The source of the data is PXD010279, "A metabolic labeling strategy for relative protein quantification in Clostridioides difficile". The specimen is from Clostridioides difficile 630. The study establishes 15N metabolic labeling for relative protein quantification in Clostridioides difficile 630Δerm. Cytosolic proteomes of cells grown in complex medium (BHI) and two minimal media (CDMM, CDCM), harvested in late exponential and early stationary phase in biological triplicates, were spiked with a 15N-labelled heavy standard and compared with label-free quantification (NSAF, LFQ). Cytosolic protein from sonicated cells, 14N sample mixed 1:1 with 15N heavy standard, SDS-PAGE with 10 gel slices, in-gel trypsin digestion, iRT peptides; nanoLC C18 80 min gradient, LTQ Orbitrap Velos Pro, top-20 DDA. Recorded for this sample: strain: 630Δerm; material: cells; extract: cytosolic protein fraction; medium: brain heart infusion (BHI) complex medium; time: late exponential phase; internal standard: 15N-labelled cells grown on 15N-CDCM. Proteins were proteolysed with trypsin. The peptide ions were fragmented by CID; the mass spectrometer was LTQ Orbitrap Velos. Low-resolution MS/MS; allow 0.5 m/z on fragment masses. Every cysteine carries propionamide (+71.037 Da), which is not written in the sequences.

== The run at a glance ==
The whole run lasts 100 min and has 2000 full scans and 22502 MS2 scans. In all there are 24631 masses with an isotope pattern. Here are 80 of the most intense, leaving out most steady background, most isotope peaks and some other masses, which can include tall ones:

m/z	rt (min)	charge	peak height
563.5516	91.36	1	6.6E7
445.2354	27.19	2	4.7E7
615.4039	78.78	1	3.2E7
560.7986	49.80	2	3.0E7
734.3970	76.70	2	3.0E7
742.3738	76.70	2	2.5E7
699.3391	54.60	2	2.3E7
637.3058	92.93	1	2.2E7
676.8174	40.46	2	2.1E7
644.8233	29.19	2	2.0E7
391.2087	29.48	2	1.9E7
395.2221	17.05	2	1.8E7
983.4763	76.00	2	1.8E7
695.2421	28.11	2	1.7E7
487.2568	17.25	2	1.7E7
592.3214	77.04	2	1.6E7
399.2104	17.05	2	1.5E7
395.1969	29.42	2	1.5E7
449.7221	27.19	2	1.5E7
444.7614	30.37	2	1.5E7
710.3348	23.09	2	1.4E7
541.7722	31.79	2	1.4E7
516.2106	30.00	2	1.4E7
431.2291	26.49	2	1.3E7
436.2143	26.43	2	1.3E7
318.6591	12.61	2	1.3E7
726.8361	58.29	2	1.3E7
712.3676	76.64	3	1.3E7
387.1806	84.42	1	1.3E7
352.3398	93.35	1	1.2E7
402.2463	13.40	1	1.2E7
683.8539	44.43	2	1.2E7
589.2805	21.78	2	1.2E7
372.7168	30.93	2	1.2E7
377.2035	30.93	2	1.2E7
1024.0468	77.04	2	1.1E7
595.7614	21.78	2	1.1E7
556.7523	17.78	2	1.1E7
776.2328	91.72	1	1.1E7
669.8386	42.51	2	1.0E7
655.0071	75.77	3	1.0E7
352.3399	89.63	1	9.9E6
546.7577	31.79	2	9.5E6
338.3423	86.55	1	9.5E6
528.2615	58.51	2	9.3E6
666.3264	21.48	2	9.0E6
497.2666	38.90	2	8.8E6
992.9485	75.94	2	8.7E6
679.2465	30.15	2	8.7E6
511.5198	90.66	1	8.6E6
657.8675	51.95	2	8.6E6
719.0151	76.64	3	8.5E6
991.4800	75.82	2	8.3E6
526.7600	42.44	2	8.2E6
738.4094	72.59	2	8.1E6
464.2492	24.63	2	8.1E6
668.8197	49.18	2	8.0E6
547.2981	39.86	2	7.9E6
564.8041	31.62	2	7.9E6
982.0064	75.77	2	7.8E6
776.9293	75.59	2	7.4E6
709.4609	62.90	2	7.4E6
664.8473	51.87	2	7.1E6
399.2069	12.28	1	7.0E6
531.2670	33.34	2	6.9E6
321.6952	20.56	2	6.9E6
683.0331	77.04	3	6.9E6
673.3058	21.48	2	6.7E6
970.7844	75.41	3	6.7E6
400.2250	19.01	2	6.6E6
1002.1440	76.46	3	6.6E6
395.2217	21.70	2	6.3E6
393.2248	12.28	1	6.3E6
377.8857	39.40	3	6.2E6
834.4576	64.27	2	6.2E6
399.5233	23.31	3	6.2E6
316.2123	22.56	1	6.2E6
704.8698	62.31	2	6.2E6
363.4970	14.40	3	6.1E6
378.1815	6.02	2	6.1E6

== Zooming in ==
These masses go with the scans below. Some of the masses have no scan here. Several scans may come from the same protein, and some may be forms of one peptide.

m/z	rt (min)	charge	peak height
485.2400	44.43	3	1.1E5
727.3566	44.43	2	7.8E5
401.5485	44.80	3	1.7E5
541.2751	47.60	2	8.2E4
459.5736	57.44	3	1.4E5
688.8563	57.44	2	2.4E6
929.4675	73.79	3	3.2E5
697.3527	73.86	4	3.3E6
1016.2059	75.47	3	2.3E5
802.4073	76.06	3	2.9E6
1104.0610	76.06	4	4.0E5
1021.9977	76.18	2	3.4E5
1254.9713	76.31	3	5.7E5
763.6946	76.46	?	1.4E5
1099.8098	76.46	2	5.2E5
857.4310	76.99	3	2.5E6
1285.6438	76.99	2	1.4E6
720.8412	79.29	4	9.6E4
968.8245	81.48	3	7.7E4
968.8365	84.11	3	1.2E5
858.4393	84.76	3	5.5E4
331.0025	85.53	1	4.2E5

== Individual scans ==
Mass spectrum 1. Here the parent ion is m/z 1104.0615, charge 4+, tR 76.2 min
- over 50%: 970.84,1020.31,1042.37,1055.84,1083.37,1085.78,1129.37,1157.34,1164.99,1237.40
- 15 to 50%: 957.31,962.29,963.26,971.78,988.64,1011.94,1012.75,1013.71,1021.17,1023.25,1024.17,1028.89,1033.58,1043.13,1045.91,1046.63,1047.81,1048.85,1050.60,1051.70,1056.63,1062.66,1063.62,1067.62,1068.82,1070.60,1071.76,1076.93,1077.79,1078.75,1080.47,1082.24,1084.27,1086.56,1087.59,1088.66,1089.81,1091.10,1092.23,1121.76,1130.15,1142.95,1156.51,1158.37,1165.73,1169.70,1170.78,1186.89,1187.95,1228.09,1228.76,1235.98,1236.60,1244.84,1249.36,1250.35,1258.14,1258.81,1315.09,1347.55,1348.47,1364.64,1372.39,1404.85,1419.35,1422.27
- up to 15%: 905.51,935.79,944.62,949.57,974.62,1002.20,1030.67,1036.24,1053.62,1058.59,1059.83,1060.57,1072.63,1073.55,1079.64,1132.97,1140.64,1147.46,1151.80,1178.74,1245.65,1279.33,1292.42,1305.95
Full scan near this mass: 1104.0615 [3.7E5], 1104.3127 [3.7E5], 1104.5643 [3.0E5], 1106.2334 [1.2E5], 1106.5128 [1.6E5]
Labelled peaks:
y9 974.62
y10 +V 1073.55
y20^2 1047.81
y22^2 +AF 1156.51
b22^2 1244.84
Peptide candidates:
1. ALVM[Oxidation]KPIDTQLDTELDNWAFAVNPDEVAPKVDVMPANTVK with an M+2 precursor	20%
2. ALVMKPIDTQLDTELDNWAFAVNPDEVAPKVDVM[Oxidation]PAN[Deamidated]TVK with an M+1 precursor	15%
3. ALVMKPIDTQLDTELDNWAFAVNPDEVAPKVDVM[Oxidation]PANTVK with an M+2 precursor	10%
4. ALVMKPIDTQLDTELDNWAFAVN[Deamidated]PDEVAPKVDVM[Oxidation]PANTVK with an M+1 precursor	5%
5. another sequence or form	50%
Source protein: Pyruvate:ferredoxin oxidoreductase (pfo, Q183B6), if the peptide is right

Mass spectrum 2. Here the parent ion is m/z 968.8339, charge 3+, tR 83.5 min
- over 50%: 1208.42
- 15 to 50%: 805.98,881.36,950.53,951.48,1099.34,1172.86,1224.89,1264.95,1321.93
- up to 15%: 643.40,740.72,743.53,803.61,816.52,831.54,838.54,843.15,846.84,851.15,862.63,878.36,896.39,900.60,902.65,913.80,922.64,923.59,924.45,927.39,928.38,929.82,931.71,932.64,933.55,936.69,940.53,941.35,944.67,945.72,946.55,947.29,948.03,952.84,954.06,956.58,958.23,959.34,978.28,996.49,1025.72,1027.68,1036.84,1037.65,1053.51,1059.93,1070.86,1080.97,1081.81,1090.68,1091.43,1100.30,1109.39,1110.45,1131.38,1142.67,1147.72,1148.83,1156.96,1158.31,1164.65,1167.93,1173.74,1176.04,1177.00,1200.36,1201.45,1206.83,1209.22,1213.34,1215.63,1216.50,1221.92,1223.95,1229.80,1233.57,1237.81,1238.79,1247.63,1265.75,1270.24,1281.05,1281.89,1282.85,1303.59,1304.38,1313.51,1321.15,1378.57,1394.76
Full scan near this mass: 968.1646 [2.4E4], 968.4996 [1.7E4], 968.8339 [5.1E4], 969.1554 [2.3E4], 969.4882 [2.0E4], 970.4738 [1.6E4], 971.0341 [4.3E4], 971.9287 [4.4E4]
Labelled peaks:
y8 922.64
y19^2 1070.86
y20^2 +G 1099.34
y21^2 +M[Oxidation] 1172.86
y22^2 +A 1208.42
y22^3 805.98
y23^2 +I 1264.95
y24^2 +L 1321.15
y24^3 881.36
b9 950.53
b13 1394.76
b9 M+1 951.48
Peptide candidates:
1. YVLIAM[Oxidation]GSVTETIEETIDYLNAKGEK with an M+1 precursor	70%
2. YVLIAM[Oxidation]GSVTETIEETIDYLN[Deamidated]AKGEK	20%
Deamidation and a 13C precursor both add about 1 Da.
Source protein: Pyruvate:ferredoxin oxidoreductase (pfo, Q183B6)

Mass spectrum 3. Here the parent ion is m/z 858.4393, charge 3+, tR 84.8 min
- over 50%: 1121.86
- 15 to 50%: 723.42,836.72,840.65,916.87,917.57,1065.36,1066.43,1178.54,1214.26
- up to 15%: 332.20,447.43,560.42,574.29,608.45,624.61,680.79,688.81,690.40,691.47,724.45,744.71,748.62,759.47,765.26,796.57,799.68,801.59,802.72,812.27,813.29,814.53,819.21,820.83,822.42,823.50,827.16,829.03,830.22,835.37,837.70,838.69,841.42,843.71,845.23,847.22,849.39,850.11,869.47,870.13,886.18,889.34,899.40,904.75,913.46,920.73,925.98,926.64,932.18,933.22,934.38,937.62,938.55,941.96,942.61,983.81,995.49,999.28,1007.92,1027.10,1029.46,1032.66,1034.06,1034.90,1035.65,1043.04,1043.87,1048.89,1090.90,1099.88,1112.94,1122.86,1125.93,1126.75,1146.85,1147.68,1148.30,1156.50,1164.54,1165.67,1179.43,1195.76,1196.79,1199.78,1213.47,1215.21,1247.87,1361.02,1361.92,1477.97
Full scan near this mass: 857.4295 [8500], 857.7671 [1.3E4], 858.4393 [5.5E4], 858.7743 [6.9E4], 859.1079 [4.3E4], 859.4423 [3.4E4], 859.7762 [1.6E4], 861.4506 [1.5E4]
Labelled peaks:
y3 +NAK 332.20
y5 +YL 608.45
y6 +D 723.42
y7 +I 836.72
y8 +T 937.62
y10 +EE 1195.76
y17^2 941.96
y18^2 +M 1007.92
y19^2 +A 1043.04
y21^2 +LI 1156.50
b5 560.42
b6 +M 691.47
b7 +G 748.62
b8 +S 835.37
b9 +V 934.38
b11 +TE 1164.54
b16^2 869.47
b17^2 +I 925.98
b18^2 +D 983.81
b19^2 +Y 1065.36
b20^2 +L 1121.86
b22^2 +NA 1214.26
y17-18^2 933.22
b21^2 or y10-17 1178.54
y6 M+1 724.45
y7 M+1 837.70
y8 M+1 938.55
Peptide candidates:
1. YVLIAMGSVTETIEETIDYLNAK	99%
Source protein: Pyruvate:ferredoxin oxidoreductase (pfo, Q183B6)

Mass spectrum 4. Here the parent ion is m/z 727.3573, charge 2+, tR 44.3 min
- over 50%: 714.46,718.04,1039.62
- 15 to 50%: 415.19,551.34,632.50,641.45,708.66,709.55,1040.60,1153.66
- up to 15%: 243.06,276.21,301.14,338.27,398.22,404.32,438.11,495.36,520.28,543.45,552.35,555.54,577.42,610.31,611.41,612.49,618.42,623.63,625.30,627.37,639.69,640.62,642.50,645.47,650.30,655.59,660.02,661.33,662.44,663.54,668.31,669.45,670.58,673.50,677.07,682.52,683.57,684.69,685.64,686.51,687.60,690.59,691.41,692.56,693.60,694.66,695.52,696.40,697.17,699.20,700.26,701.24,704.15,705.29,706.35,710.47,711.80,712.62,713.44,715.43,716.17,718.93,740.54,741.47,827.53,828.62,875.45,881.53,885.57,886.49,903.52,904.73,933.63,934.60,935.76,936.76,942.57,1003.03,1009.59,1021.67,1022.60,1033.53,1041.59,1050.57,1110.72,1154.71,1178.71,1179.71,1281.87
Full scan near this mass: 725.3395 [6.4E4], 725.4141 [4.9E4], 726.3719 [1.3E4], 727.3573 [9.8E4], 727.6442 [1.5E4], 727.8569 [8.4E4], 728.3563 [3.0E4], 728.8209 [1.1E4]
Labelled peaks:
y2 +TR 276.21
y3 +Q 404.32
y4 +F 551.34
y5 +Y 714.46
y6 +I 827.53
y7 +D 942.57
y8 +P 1039.62
y9 +N 1153.66
y9^2 577.42
y10^2 +Q 641.45
b3 +TAQ 301.14
b4 +N 415.19
b6 +PD 627.37
b7 +I 740.54
b8 +Y 903.52
b9 +F 1050.57
b10 +Q 1178.71
y8-18 1021.67
y10-18^2 632.50
b4-17 398.22
b5-17 495.36
b6-17 610.31
b8-18 885.57
b8-17 886.49
prec-18^2 718.04
y4 M+1 552.35
b6-17 M+1 611.41
y5 M+1 715.43
b7 M+1 741.47
y6 M+1 828.62
y8 M+1 1040.60
y9 M+1 1154.71
b10 M+1 1179.71
Peptide candidates:
1. TAQNPDIYFQTR	99%
Source protein: Pyruvate:ferredoxin oxidoreductase (pfo, Q183B6)

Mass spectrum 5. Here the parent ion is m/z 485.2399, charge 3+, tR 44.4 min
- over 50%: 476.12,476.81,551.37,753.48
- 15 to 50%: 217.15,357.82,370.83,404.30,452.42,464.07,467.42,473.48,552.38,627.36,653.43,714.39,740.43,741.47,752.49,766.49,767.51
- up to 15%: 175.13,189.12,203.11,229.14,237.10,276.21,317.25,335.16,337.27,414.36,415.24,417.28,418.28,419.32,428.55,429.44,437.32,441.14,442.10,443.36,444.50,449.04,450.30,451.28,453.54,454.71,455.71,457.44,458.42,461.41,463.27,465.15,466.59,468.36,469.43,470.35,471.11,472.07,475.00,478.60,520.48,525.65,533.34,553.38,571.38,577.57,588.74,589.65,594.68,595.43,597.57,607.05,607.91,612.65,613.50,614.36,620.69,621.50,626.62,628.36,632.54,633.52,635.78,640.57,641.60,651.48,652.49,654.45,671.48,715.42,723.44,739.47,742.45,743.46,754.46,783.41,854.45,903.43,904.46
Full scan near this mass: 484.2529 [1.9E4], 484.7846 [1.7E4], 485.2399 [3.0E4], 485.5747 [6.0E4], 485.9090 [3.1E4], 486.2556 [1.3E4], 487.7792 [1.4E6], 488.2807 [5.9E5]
Same neutral mass as scan 4, in a different charge state and at about the same time. The peaks in common include scan 4's b6, b7, b8, y2, y3, y4, y5 and y10^2.
Labelled peaks:
y1 +R 175.13
y2 +T 276.21
y3 +Q 404.30
y4 +F 551.37
y5 +Y 714.39
y5^2 357.82
y6^2 +I 414.36
y8^2 +PD 520.48
y10^2 +QN 641.60
b6 627.36
b7 +I 740.43
b7^2 370.83
b8 +Y 903.43
b8^2 452.42
y4-18 533.34
b8-18^2 443.36
y4 M+1 552.38
b6 M+1 628.36
y5 M+1 715.42
b7 M+1 741.47
b8 M+1 904.46
Peptide candidates:
1. TAQNPDIYFQTR	99%
Source protein: Pyruvate:ferredoxin oxidoreductase (pfo, Q183B6)

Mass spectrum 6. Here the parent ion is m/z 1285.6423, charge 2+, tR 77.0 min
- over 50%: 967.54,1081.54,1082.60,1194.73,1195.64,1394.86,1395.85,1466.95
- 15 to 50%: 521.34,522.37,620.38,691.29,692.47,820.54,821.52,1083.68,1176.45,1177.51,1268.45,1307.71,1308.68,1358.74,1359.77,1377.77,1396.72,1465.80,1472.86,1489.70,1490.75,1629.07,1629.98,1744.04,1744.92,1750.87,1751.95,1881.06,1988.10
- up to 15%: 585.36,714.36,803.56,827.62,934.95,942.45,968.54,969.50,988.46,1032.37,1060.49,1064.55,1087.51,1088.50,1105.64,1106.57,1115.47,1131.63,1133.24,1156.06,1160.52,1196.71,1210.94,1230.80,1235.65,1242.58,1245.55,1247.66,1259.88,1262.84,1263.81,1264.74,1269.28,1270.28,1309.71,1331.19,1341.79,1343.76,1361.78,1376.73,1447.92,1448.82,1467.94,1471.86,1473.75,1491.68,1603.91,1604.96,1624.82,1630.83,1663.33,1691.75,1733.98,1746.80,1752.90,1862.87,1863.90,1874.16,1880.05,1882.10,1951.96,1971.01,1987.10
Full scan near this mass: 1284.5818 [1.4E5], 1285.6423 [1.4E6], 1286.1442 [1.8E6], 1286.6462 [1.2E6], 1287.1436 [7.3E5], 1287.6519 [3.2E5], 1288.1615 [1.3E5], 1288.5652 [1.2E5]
Labelled peaks:
y4 521.34
y5 +V 620.38
y6 +A 691.29
y7 +E 820.54
y8 +F 967.54
y9 +N 1081.54
y10 +L 1194.73
y11 +L 1307.71
y12 +S 1394.86
y13 +A 1465.80
y14 +Y 1629.07
y15 +D 1744.04
y17 +NE 1987.10
b7 827.62
b8 +D 942.45
b9 +Y 1105.64
b10 +A 1176.45
b12 +SL 1376.73
b13 +L 1489.70
b14 +N 1603.91
b15 +F 1750.87
b16 +E 1880.05
y7-17 803.56
y9-17 1064.55
y12-17 1377.77
y13-18 1447.92
y13-17 1448.82
b9-18 1087.51
b9-17 1088.50
b11-18 1245.55
b12-18 1358.74
b13-18 1471.86
b15-17 1733.98
b16-17 1862.87
a11 1235.65
y7 M+1 821.52
y8 M+1 968.54
y9 M+1 1082.60
b10 M+1 1177.51
y11 M+1 1308.68
b12-18 M+1 1359.77
y12 M+1 1395.85
b13 M+1 1490.75
b15 M+1 1751.95
b16-17 M+1 1863.90
Peptide candidates:
1. VELLENEDYASLLNFEAVQAFR	99%
Source protein: Pyruvate:ferredoxin oxidoreductase (pfo, Q183B6)

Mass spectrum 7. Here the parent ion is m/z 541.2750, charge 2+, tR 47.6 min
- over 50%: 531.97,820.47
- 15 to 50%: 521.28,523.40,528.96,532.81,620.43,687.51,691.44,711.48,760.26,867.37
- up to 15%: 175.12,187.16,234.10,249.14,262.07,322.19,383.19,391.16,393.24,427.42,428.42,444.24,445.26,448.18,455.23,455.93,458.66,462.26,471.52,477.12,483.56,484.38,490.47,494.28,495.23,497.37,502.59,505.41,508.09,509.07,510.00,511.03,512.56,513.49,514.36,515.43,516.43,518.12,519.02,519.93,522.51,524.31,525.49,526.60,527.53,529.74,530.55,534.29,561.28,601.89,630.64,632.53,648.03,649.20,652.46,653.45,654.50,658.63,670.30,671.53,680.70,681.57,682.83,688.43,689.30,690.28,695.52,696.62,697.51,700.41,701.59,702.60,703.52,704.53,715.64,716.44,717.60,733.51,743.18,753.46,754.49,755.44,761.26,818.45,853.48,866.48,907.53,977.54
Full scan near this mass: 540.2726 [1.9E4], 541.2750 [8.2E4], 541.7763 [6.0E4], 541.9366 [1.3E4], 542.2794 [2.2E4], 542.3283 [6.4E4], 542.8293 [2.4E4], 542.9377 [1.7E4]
Against scan 6, this peptide measures about 1488.73 Da lighter. Shared peaks include that scan's y4, y5, y6 and y7. Moved by the same mass: scan 6's b15 to 262.07 (b2 here), b16 to 391.16 (b3 here).
Labelled peaks:
y1 +R 175.12
y2 +F 322.19
y3 +A 393.24
y4 +Q 521.28
y5 +V 620.43
y6 +A 691.44
y7 +E 820.47
b2 +NF 262.07
b3 +E 391.16
b4 +A 462.26
b5 +V 561.28
b6 +Q 689.30
b7 +A 760.26
b8 +F 907.53
b4-18 444.24
a2 234.10
prec-18^2 531.97
b6 M+1 690.28
b7 M+1 761.26
Peptide candidates:
1. NFEAVQAFR	99%
Source protein: Pyruvate:ferredoxin oxidoreductase (pfo, Q183B6)

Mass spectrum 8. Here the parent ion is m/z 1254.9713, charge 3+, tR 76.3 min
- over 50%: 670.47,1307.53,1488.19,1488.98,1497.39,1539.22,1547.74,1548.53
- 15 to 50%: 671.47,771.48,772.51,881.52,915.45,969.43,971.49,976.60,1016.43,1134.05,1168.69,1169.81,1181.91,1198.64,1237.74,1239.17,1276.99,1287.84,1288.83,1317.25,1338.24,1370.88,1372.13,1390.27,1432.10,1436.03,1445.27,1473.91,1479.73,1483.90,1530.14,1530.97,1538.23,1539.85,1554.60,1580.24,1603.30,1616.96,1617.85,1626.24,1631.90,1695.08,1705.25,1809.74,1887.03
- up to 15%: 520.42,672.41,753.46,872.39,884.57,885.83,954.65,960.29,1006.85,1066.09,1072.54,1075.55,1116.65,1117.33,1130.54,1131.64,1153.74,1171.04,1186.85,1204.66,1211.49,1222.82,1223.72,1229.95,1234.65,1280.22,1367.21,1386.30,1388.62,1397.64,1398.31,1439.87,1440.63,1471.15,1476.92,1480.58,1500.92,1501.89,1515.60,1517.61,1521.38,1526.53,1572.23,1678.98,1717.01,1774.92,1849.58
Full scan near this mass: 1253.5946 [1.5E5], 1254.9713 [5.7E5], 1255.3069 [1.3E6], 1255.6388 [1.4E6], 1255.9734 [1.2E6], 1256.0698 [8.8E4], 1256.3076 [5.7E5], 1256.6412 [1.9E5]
Labelled peaks:
y6 670.47
y7 +T 771.48
y8 +L 884.57
y9 +S 971.49
y10 +T 1072.54
y11 +N 1186.85
y12 +T 1287.84
y14 +DV 1501.89
y15 +D 1616.96
y17^2 +IV 915.45
y21^2 1117.33
y28^2 1488.19
b13 1473.91
b14 +G 1530.97
b29^2 1547.74
y9-17 954.65
y14-18 1483.90
b10-17 1116.65
b32-18^2 1695.08
y6 M+1 671.47
y7 M+1 772.51
y15 M+1 1617.85
Peptide candidates:
1. TVFDNLVSEQPKN[Deamidated]GFTVGIVDDVTNTSLTPSEPIK	70%
2. TVFDNLVSEQ[Deamidated]PKNGFTVGIVDDVTNTSLTPSEPIK	10%
3. another sequence or form	20%
The site of the modification is ambiguous.
Source protein: Pyruvate:ferredoxin oxidoreductase (pfo, Q183B6), if the peptide is right

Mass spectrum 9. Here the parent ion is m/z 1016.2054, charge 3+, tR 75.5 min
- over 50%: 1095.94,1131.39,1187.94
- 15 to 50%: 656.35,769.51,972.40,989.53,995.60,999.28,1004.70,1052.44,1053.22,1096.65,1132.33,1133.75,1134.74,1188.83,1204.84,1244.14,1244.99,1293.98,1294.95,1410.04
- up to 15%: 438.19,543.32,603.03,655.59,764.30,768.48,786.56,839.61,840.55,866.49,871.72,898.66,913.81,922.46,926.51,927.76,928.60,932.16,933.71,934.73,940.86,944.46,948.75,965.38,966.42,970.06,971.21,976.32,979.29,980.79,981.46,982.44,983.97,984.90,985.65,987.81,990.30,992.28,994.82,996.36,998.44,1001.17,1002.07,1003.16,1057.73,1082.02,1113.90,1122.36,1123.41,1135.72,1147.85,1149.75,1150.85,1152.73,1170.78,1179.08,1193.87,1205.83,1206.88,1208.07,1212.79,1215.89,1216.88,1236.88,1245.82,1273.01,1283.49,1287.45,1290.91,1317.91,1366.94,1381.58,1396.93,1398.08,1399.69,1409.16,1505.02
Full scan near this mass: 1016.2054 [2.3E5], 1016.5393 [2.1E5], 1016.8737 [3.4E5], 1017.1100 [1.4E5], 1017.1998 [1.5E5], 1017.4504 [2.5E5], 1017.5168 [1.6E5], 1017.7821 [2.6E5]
Labelled peaks:
y11 1133.75
y12 +A 1204.84
y12^2 603.03
y13 +I 1317.91
y21^2 1052.44
y22^2 +S 1095.94
y23^2 +A 1131.39
y24^2 +L 1187.94
y26^2 +VL 1293.98
b7 786.56
b9 +AS 944.46
b26^2 1287.45
b5-17 543.32
b6-18 655.59
b6-17 656.35
b7-18 768.48
b7-17 769.51
b8-18 839.61
b8-17 840.55
b9-18 926.51
b12-17 1170.78
b19-18^2 948.75
y8 or y17^2 866.49
y11 M+1 1134.74
y12 M+1 1205.83
Peptide candidates:
1. QTGCVLLASGSVQEVADIAPVAHLAAIEGR	90%
Source protein: Pyruvate:ferredoxin oxidoreductase (pfo, Q183B6)

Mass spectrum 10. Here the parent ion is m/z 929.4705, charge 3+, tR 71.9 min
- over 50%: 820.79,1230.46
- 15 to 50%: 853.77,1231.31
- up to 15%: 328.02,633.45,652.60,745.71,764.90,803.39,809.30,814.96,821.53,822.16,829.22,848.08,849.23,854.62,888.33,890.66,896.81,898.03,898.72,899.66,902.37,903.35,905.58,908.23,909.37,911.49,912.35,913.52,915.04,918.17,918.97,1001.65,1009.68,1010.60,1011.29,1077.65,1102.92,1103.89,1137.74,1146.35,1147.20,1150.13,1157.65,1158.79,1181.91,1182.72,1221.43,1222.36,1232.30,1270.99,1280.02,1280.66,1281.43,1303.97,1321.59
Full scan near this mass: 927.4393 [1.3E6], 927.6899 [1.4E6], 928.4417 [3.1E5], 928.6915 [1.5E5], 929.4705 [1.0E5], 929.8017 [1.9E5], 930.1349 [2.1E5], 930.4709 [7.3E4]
Labelled peaks:
y11^2 652.60
y13^2 +AD 745.71
y18^2 1009.68
y19^2 +W 1102.92
y20^2 +S 1146.35
y22^2 +PA 1230.46
y22^3 820.79
y23^2 +V 1280.02
y23^3 853.77
b12-17 1280.66
Peptide candidates:
1. VEVPASWENAVDADKGEVKEPEFIK	99%
Source protein: Pyruvate:ferredoxin oxidoreductase (pfo, Q183B6)

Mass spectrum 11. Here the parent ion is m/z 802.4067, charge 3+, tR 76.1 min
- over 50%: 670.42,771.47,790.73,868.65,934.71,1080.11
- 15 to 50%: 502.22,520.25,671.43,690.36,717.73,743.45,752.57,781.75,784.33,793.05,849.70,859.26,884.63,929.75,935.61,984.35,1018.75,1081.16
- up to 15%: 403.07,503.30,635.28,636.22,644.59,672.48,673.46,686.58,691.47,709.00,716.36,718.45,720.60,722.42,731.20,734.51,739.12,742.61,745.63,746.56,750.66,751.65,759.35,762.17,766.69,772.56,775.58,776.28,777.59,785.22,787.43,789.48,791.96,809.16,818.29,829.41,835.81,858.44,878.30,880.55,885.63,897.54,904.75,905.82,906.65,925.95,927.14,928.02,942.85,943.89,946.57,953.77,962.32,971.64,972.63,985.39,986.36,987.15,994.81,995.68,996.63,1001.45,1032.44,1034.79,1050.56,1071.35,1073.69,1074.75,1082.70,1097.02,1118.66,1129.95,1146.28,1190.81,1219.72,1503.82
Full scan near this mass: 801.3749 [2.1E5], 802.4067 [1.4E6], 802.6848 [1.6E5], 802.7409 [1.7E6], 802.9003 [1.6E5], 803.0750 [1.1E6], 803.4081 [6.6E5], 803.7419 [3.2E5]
Labelled peaks:
y6 670.42
y7 +T 771.47
y8 +L 884.63
y9 +S 971.64
y12^2 +TNT 644.59
y14^2 +DV 751.65
y16^2 +VD 858.44
b5 520.25
b7 +GI 690.36
b8 +V 789.48
b11 +DDV 1118.66
b12 +T 1219.72
b17^2 868.65
b21^2 1073.69
y16-18^2 849.70
y18-18^2 934.71
b5-18 502.22
b10-18 1001.45
b14-18^2 709.00
b15-18^2 752.57
y15^2 or b16-18^2 809.16
y6 M+1 671.43
b7 M+1 691.47
y7 M+1 772.56
y8 M+1 885.63
y9 M+1 972.63
Peptide candidates:
1. N[Deamidated]GFTVGIVDDVTNTSLTPSEPIK	80%
2. another sequence or form	20%
Source protein: Pyruvate:ferredoxin oxidoreductase (pfo, Q183B6), if the peptide is right

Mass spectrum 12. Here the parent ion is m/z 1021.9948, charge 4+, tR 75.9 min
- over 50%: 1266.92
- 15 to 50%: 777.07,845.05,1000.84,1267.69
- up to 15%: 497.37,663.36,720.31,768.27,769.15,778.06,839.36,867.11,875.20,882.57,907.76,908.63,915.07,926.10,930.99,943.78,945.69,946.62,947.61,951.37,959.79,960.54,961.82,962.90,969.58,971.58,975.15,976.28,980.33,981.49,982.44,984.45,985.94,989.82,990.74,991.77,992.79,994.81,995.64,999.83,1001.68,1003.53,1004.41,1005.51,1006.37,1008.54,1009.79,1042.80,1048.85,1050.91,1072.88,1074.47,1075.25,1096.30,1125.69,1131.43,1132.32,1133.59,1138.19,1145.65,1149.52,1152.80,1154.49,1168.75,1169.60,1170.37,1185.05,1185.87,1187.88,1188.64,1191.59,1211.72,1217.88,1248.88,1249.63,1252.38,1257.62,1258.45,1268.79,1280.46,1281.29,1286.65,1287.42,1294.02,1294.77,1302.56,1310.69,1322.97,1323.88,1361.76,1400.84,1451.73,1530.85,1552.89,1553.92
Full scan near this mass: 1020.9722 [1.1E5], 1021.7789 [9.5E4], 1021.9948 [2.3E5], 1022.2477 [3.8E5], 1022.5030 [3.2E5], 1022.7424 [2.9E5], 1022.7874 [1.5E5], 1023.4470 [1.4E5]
Labelled peaks:
y18^2 1000.84
y21^2 +STF 1168.75
y23^2 +PV 1266.92
y23^3 845.05
b4 497.37
b11 1211.72
b14 +NNL 1552.89
b14^2 777.07
b14 M+1 1553.92
Peptide candidates:
1. NILRPMTAQEGNNLPVSTFN[Deamidated]GIEDGTFPCGTAAYEKR with an M+1 precursor	90%
Source protein: Pyruvate:ferredoxin oxidoreductase (pfo, Q183B6)

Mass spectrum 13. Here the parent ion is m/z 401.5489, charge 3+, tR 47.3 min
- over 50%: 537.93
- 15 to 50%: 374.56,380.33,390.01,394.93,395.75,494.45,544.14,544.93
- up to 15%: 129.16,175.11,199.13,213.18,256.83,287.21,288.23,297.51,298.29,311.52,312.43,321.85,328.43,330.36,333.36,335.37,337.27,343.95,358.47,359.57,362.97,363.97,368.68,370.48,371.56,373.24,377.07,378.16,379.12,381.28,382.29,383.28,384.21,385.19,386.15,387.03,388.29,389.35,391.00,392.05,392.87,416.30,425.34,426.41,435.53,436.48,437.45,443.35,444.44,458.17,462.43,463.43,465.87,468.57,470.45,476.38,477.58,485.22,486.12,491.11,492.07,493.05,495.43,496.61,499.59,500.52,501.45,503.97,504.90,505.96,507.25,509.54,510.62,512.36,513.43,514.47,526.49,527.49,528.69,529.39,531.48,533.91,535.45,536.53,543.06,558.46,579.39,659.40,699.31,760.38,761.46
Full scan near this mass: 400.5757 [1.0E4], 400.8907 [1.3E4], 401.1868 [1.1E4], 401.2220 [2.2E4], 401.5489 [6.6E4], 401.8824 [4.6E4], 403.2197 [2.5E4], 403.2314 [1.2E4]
Labelled peaks:
y1 +R 175.11
y2 +L 288.23
y4 +SH 512.36
y5 +M[Oxidation] 659.40
y9^2 494.45
y10^2 +S 537.93
b5 443.35
b6 +T 544.14
b8^2 +M[Oxidation]S 390.01
y10-18^2 528.69
b10-18^2 505.96
y4 M+1 513.43
Peptide candidates:
1. KSGGITM[Oxidation]SHLR	99%
Source protein: Pyruvate:ferredoxin oxidoreductase (pfo, Q183B6)

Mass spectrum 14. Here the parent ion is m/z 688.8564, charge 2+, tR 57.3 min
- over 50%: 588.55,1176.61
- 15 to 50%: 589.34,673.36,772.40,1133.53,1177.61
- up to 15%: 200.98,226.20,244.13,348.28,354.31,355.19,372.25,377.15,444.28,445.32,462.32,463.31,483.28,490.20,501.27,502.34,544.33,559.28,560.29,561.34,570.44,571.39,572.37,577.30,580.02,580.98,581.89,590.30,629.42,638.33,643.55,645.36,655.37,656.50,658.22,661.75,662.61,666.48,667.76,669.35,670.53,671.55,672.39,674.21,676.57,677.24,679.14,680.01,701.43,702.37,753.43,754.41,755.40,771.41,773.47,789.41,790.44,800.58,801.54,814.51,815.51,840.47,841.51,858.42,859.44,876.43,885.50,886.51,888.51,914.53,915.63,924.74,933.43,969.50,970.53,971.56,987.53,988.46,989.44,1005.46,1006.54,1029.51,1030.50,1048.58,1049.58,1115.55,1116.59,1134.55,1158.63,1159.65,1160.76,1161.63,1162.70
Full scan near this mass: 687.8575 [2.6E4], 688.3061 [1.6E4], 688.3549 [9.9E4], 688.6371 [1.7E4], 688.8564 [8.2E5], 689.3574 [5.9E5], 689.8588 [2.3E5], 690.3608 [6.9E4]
Labelled peaks:
y2 +PK 244.13
y3 +Q 372.25
y4 +E 501.27
y7 +LVS 800.58
y8 +N 914.53
y9 +D 1029.51
y10 +F 1176.61
y10^2 588.55
b3 +TVF 348.28
b4 +D 463.31
b7 +NLV 789.41
b8 +S 876.43
b9 +E 1005.46
b10 +Q 1133.53
y3-18 354.31
y3-17 355.19
y4-18 483.28
y6-18 669.35
y10-18 1158.63
y10-17 1159.65
b5-17 560.29
b6-18 672.39
b6-17 673.36
b7-18 771.41
b7-17 772.40
b8-18 858.42
b9-18 987.53
b10-18 1115.55
y4 M+1 502.34
b5-17 M+1 561.34
b6-17 M+1 674.21
b7-17 M+1 773.47
b7 M+1 790.44
y7 M+1 801.54
y8 M+1 915.63
b9 M+1 1006.54
y9 M+1 1030.50
b10 M+1 1134.55
y10-17 M+1 1160.76
y10 M+1 1177.61
Peptide candidates:
1. TVFDNLVSEQPK	99%
Source protein: Pyruvate:ferredoxin oxidoreductase (pfo, Q183B6)

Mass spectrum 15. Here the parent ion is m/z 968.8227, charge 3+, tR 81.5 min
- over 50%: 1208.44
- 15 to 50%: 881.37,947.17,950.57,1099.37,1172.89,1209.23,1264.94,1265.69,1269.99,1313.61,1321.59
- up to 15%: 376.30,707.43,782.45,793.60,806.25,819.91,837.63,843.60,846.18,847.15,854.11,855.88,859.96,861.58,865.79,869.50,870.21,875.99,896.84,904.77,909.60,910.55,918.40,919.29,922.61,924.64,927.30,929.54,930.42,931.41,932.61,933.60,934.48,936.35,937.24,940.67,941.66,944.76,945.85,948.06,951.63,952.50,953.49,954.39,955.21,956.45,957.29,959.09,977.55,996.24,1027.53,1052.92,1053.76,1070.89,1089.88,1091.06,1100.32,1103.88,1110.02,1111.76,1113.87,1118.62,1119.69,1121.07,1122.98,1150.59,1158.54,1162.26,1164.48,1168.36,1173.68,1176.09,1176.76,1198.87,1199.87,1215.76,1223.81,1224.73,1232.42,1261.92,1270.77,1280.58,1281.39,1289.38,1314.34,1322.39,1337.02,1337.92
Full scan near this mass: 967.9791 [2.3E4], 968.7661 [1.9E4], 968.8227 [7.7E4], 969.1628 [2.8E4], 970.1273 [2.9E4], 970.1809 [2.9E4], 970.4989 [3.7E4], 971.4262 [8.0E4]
Labelled peaks:
y18^2 1027.53
y19^2 +S 1070.89
y20^2 +G 1099.37
y21^2 +M[Oxidation] 1172.89
y22^2 +A 1208.44
y23^2 +I 1264.94
y24^2 +L 1321.59
y24^3 881.37
b3 +YVL 376.30
b6 +IAM[Oxidation] 707.43
b9 +GSV 950.57
b9 M+1 951.63
Peptide candidates:
1. YVLIAM[Oxidation]GSVTETIEETIDYLN[Deamidated]AKGEK	50%
2. YVLIAM[Oxidation]GSVTETIEETIDYLNAKGEK with an M+1 precursor	40%
Deamidation and a 13C precursor both add about 1 Da.
Source protein: Pyruvate:ferredoxin oxidoreductase (pfo, Q183B6)

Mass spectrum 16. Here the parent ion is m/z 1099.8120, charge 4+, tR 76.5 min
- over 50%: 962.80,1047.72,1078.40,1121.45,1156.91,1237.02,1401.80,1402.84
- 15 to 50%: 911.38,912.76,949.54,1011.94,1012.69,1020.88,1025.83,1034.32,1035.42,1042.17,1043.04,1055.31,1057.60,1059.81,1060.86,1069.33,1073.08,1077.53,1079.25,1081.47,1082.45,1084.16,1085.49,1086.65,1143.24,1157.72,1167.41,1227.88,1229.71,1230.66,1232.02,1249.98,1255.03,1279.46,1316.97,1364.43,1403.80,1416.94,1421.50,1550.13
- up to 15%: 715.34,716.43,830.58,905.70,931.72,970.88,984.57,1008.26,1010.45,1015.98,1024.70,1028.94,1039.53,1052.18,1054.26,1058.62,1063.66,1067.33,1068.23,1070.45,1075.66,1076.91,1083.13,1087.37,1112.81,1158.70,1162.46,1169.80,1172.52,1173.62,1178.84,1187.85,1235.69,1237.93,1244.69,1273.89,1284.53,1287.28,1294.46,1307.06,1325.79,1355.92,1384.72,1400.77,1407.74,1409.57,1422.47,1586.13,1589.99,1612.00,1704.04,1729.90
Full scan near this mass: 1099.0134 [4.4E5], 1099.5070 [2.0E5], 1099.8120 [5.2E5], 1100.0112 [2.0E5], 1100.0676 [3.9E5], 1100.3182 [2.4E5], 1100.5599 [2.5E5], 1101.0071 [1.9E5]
Labelled peaks:
y18^2 962.80
y20^2 +AV 1047.72
y21^2 +F 1121.45
y22^2 +A 1156.91
y23^2 +W 1249.98
y25^2 +DN 1364.43
b12 1325.79
b17^2 949.54
b19^2 +WA 1078.40
b22^2 +FAV 1237.02
Peptide candidates:
1. ALVMKPIDTQLDTELDNWAFAVNPDEVAPKVDVMPANTVK with an M+1 precursor	35%
2. ALVMKPIDTQLDTELDN[Deamidated]WAFAVNPDEVAPKVDVMPANTVK	20%
3. ALVMKPIDTQLDTELDNWAFAVN[Deamidated]PDEVAPKVDVMPANTVK	15%
4. ALVMKPIDTQLDTELDNWAFAVNPDEVAPKVDVMPAN[Deamidated]TVK	10%
5. another sequence or form	20%
Deamidation and a 13C precursor both add about 1 Da.
Source protein: Pyruvate:ferredoxin oxidoreductase (pfo, Q183B6)

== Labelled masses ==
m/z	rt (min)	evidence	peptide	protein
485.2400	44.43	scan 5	TAQNPDIYFQTR	pfo
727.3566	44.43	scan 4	TAQNPDIYFQTR	pfo
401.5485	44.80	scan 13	KSGGITM[Oxidation]SHLR	pfo
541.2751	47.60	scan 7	NFEAVQAFR	pfo
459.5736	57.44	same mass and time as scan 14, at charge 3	TVFDNLVSEQPK	pfo
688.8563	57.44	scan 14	TVFDNLVSEQPK	pfo
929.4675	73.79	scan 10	VEVPASWENAVDADKGEVKEPEFIK	pfo
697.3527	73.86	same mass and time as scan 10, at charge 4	VEVPASWENAVDADKGEVKEPEFIK	pfo
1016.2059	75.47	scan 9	QTGCVLLASGSVQEVADIAPVAHLAAIEGR	pfo
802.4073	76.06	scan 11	N[Deamidated]GFTVGIVDDVTNTSLTPSEPIK (uncertain)	pfo, if the peptide is right
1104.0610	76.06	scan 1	ALVM[Oxidation]KPIDTQLDTELDNWAFAVNPDEVAPKVDVMPANTVK with an M+2 precursor (only a guess)	pfo, if the peptide is right
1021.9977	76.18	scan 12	NILRPMTAQEGNNLPVSTFN[Deamidated]GIEDGTFPCGTAAYEKR with an M+1 precursor	pfo
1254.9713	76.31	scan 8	TVFDNLVSEQPKN[Deamidated]GFTVGIVDDVTNTSLTPSEPIK (uncertain)	pfo, if the peptide is right
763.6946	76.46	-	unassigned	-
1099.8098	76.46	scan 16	ALVMKPIDTQLDTELDNWAFAVNPDEVAPKVDVMPANTVK with an M+1 precursor (uncertain)	pfo
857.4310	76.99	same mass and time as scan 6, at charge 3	VELLENEDYASLLNFEAVQAFR	pfo
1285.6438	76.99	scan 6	VELLENEDYASLLNFEAVQAFR	pfo
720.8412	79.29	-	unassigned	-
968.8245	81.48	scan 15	YVLIAM[Oxidation]GSVTETIEETIDYLN[Deamidated]AKGEK (uncertain)	pfo
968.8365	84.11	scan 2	YVLIAM[Oxidation]GSVTETIEETIDYLNAKGEK with an M+1 precursor (uncertain)	pfo
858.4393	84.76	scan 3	YVLIAMGSVTETIEETIDYLNAK	pfo
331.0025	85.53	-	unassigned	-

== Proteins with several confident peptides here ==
- Scans 2, 3, 4, 5, 6, 7, 9, 10, 12, 13, 14, 15 and 16: 11 peptides of Pyruvate:ferredoxin oxidoreductase (pfo, Q183B6). These scans cover residues 135-164, 183-204, 218-229, 271-296, 376-387, 458-468, 614-675 and 761-800 of its 1179 residues. Scans 1, 8 and 11 may belong here too.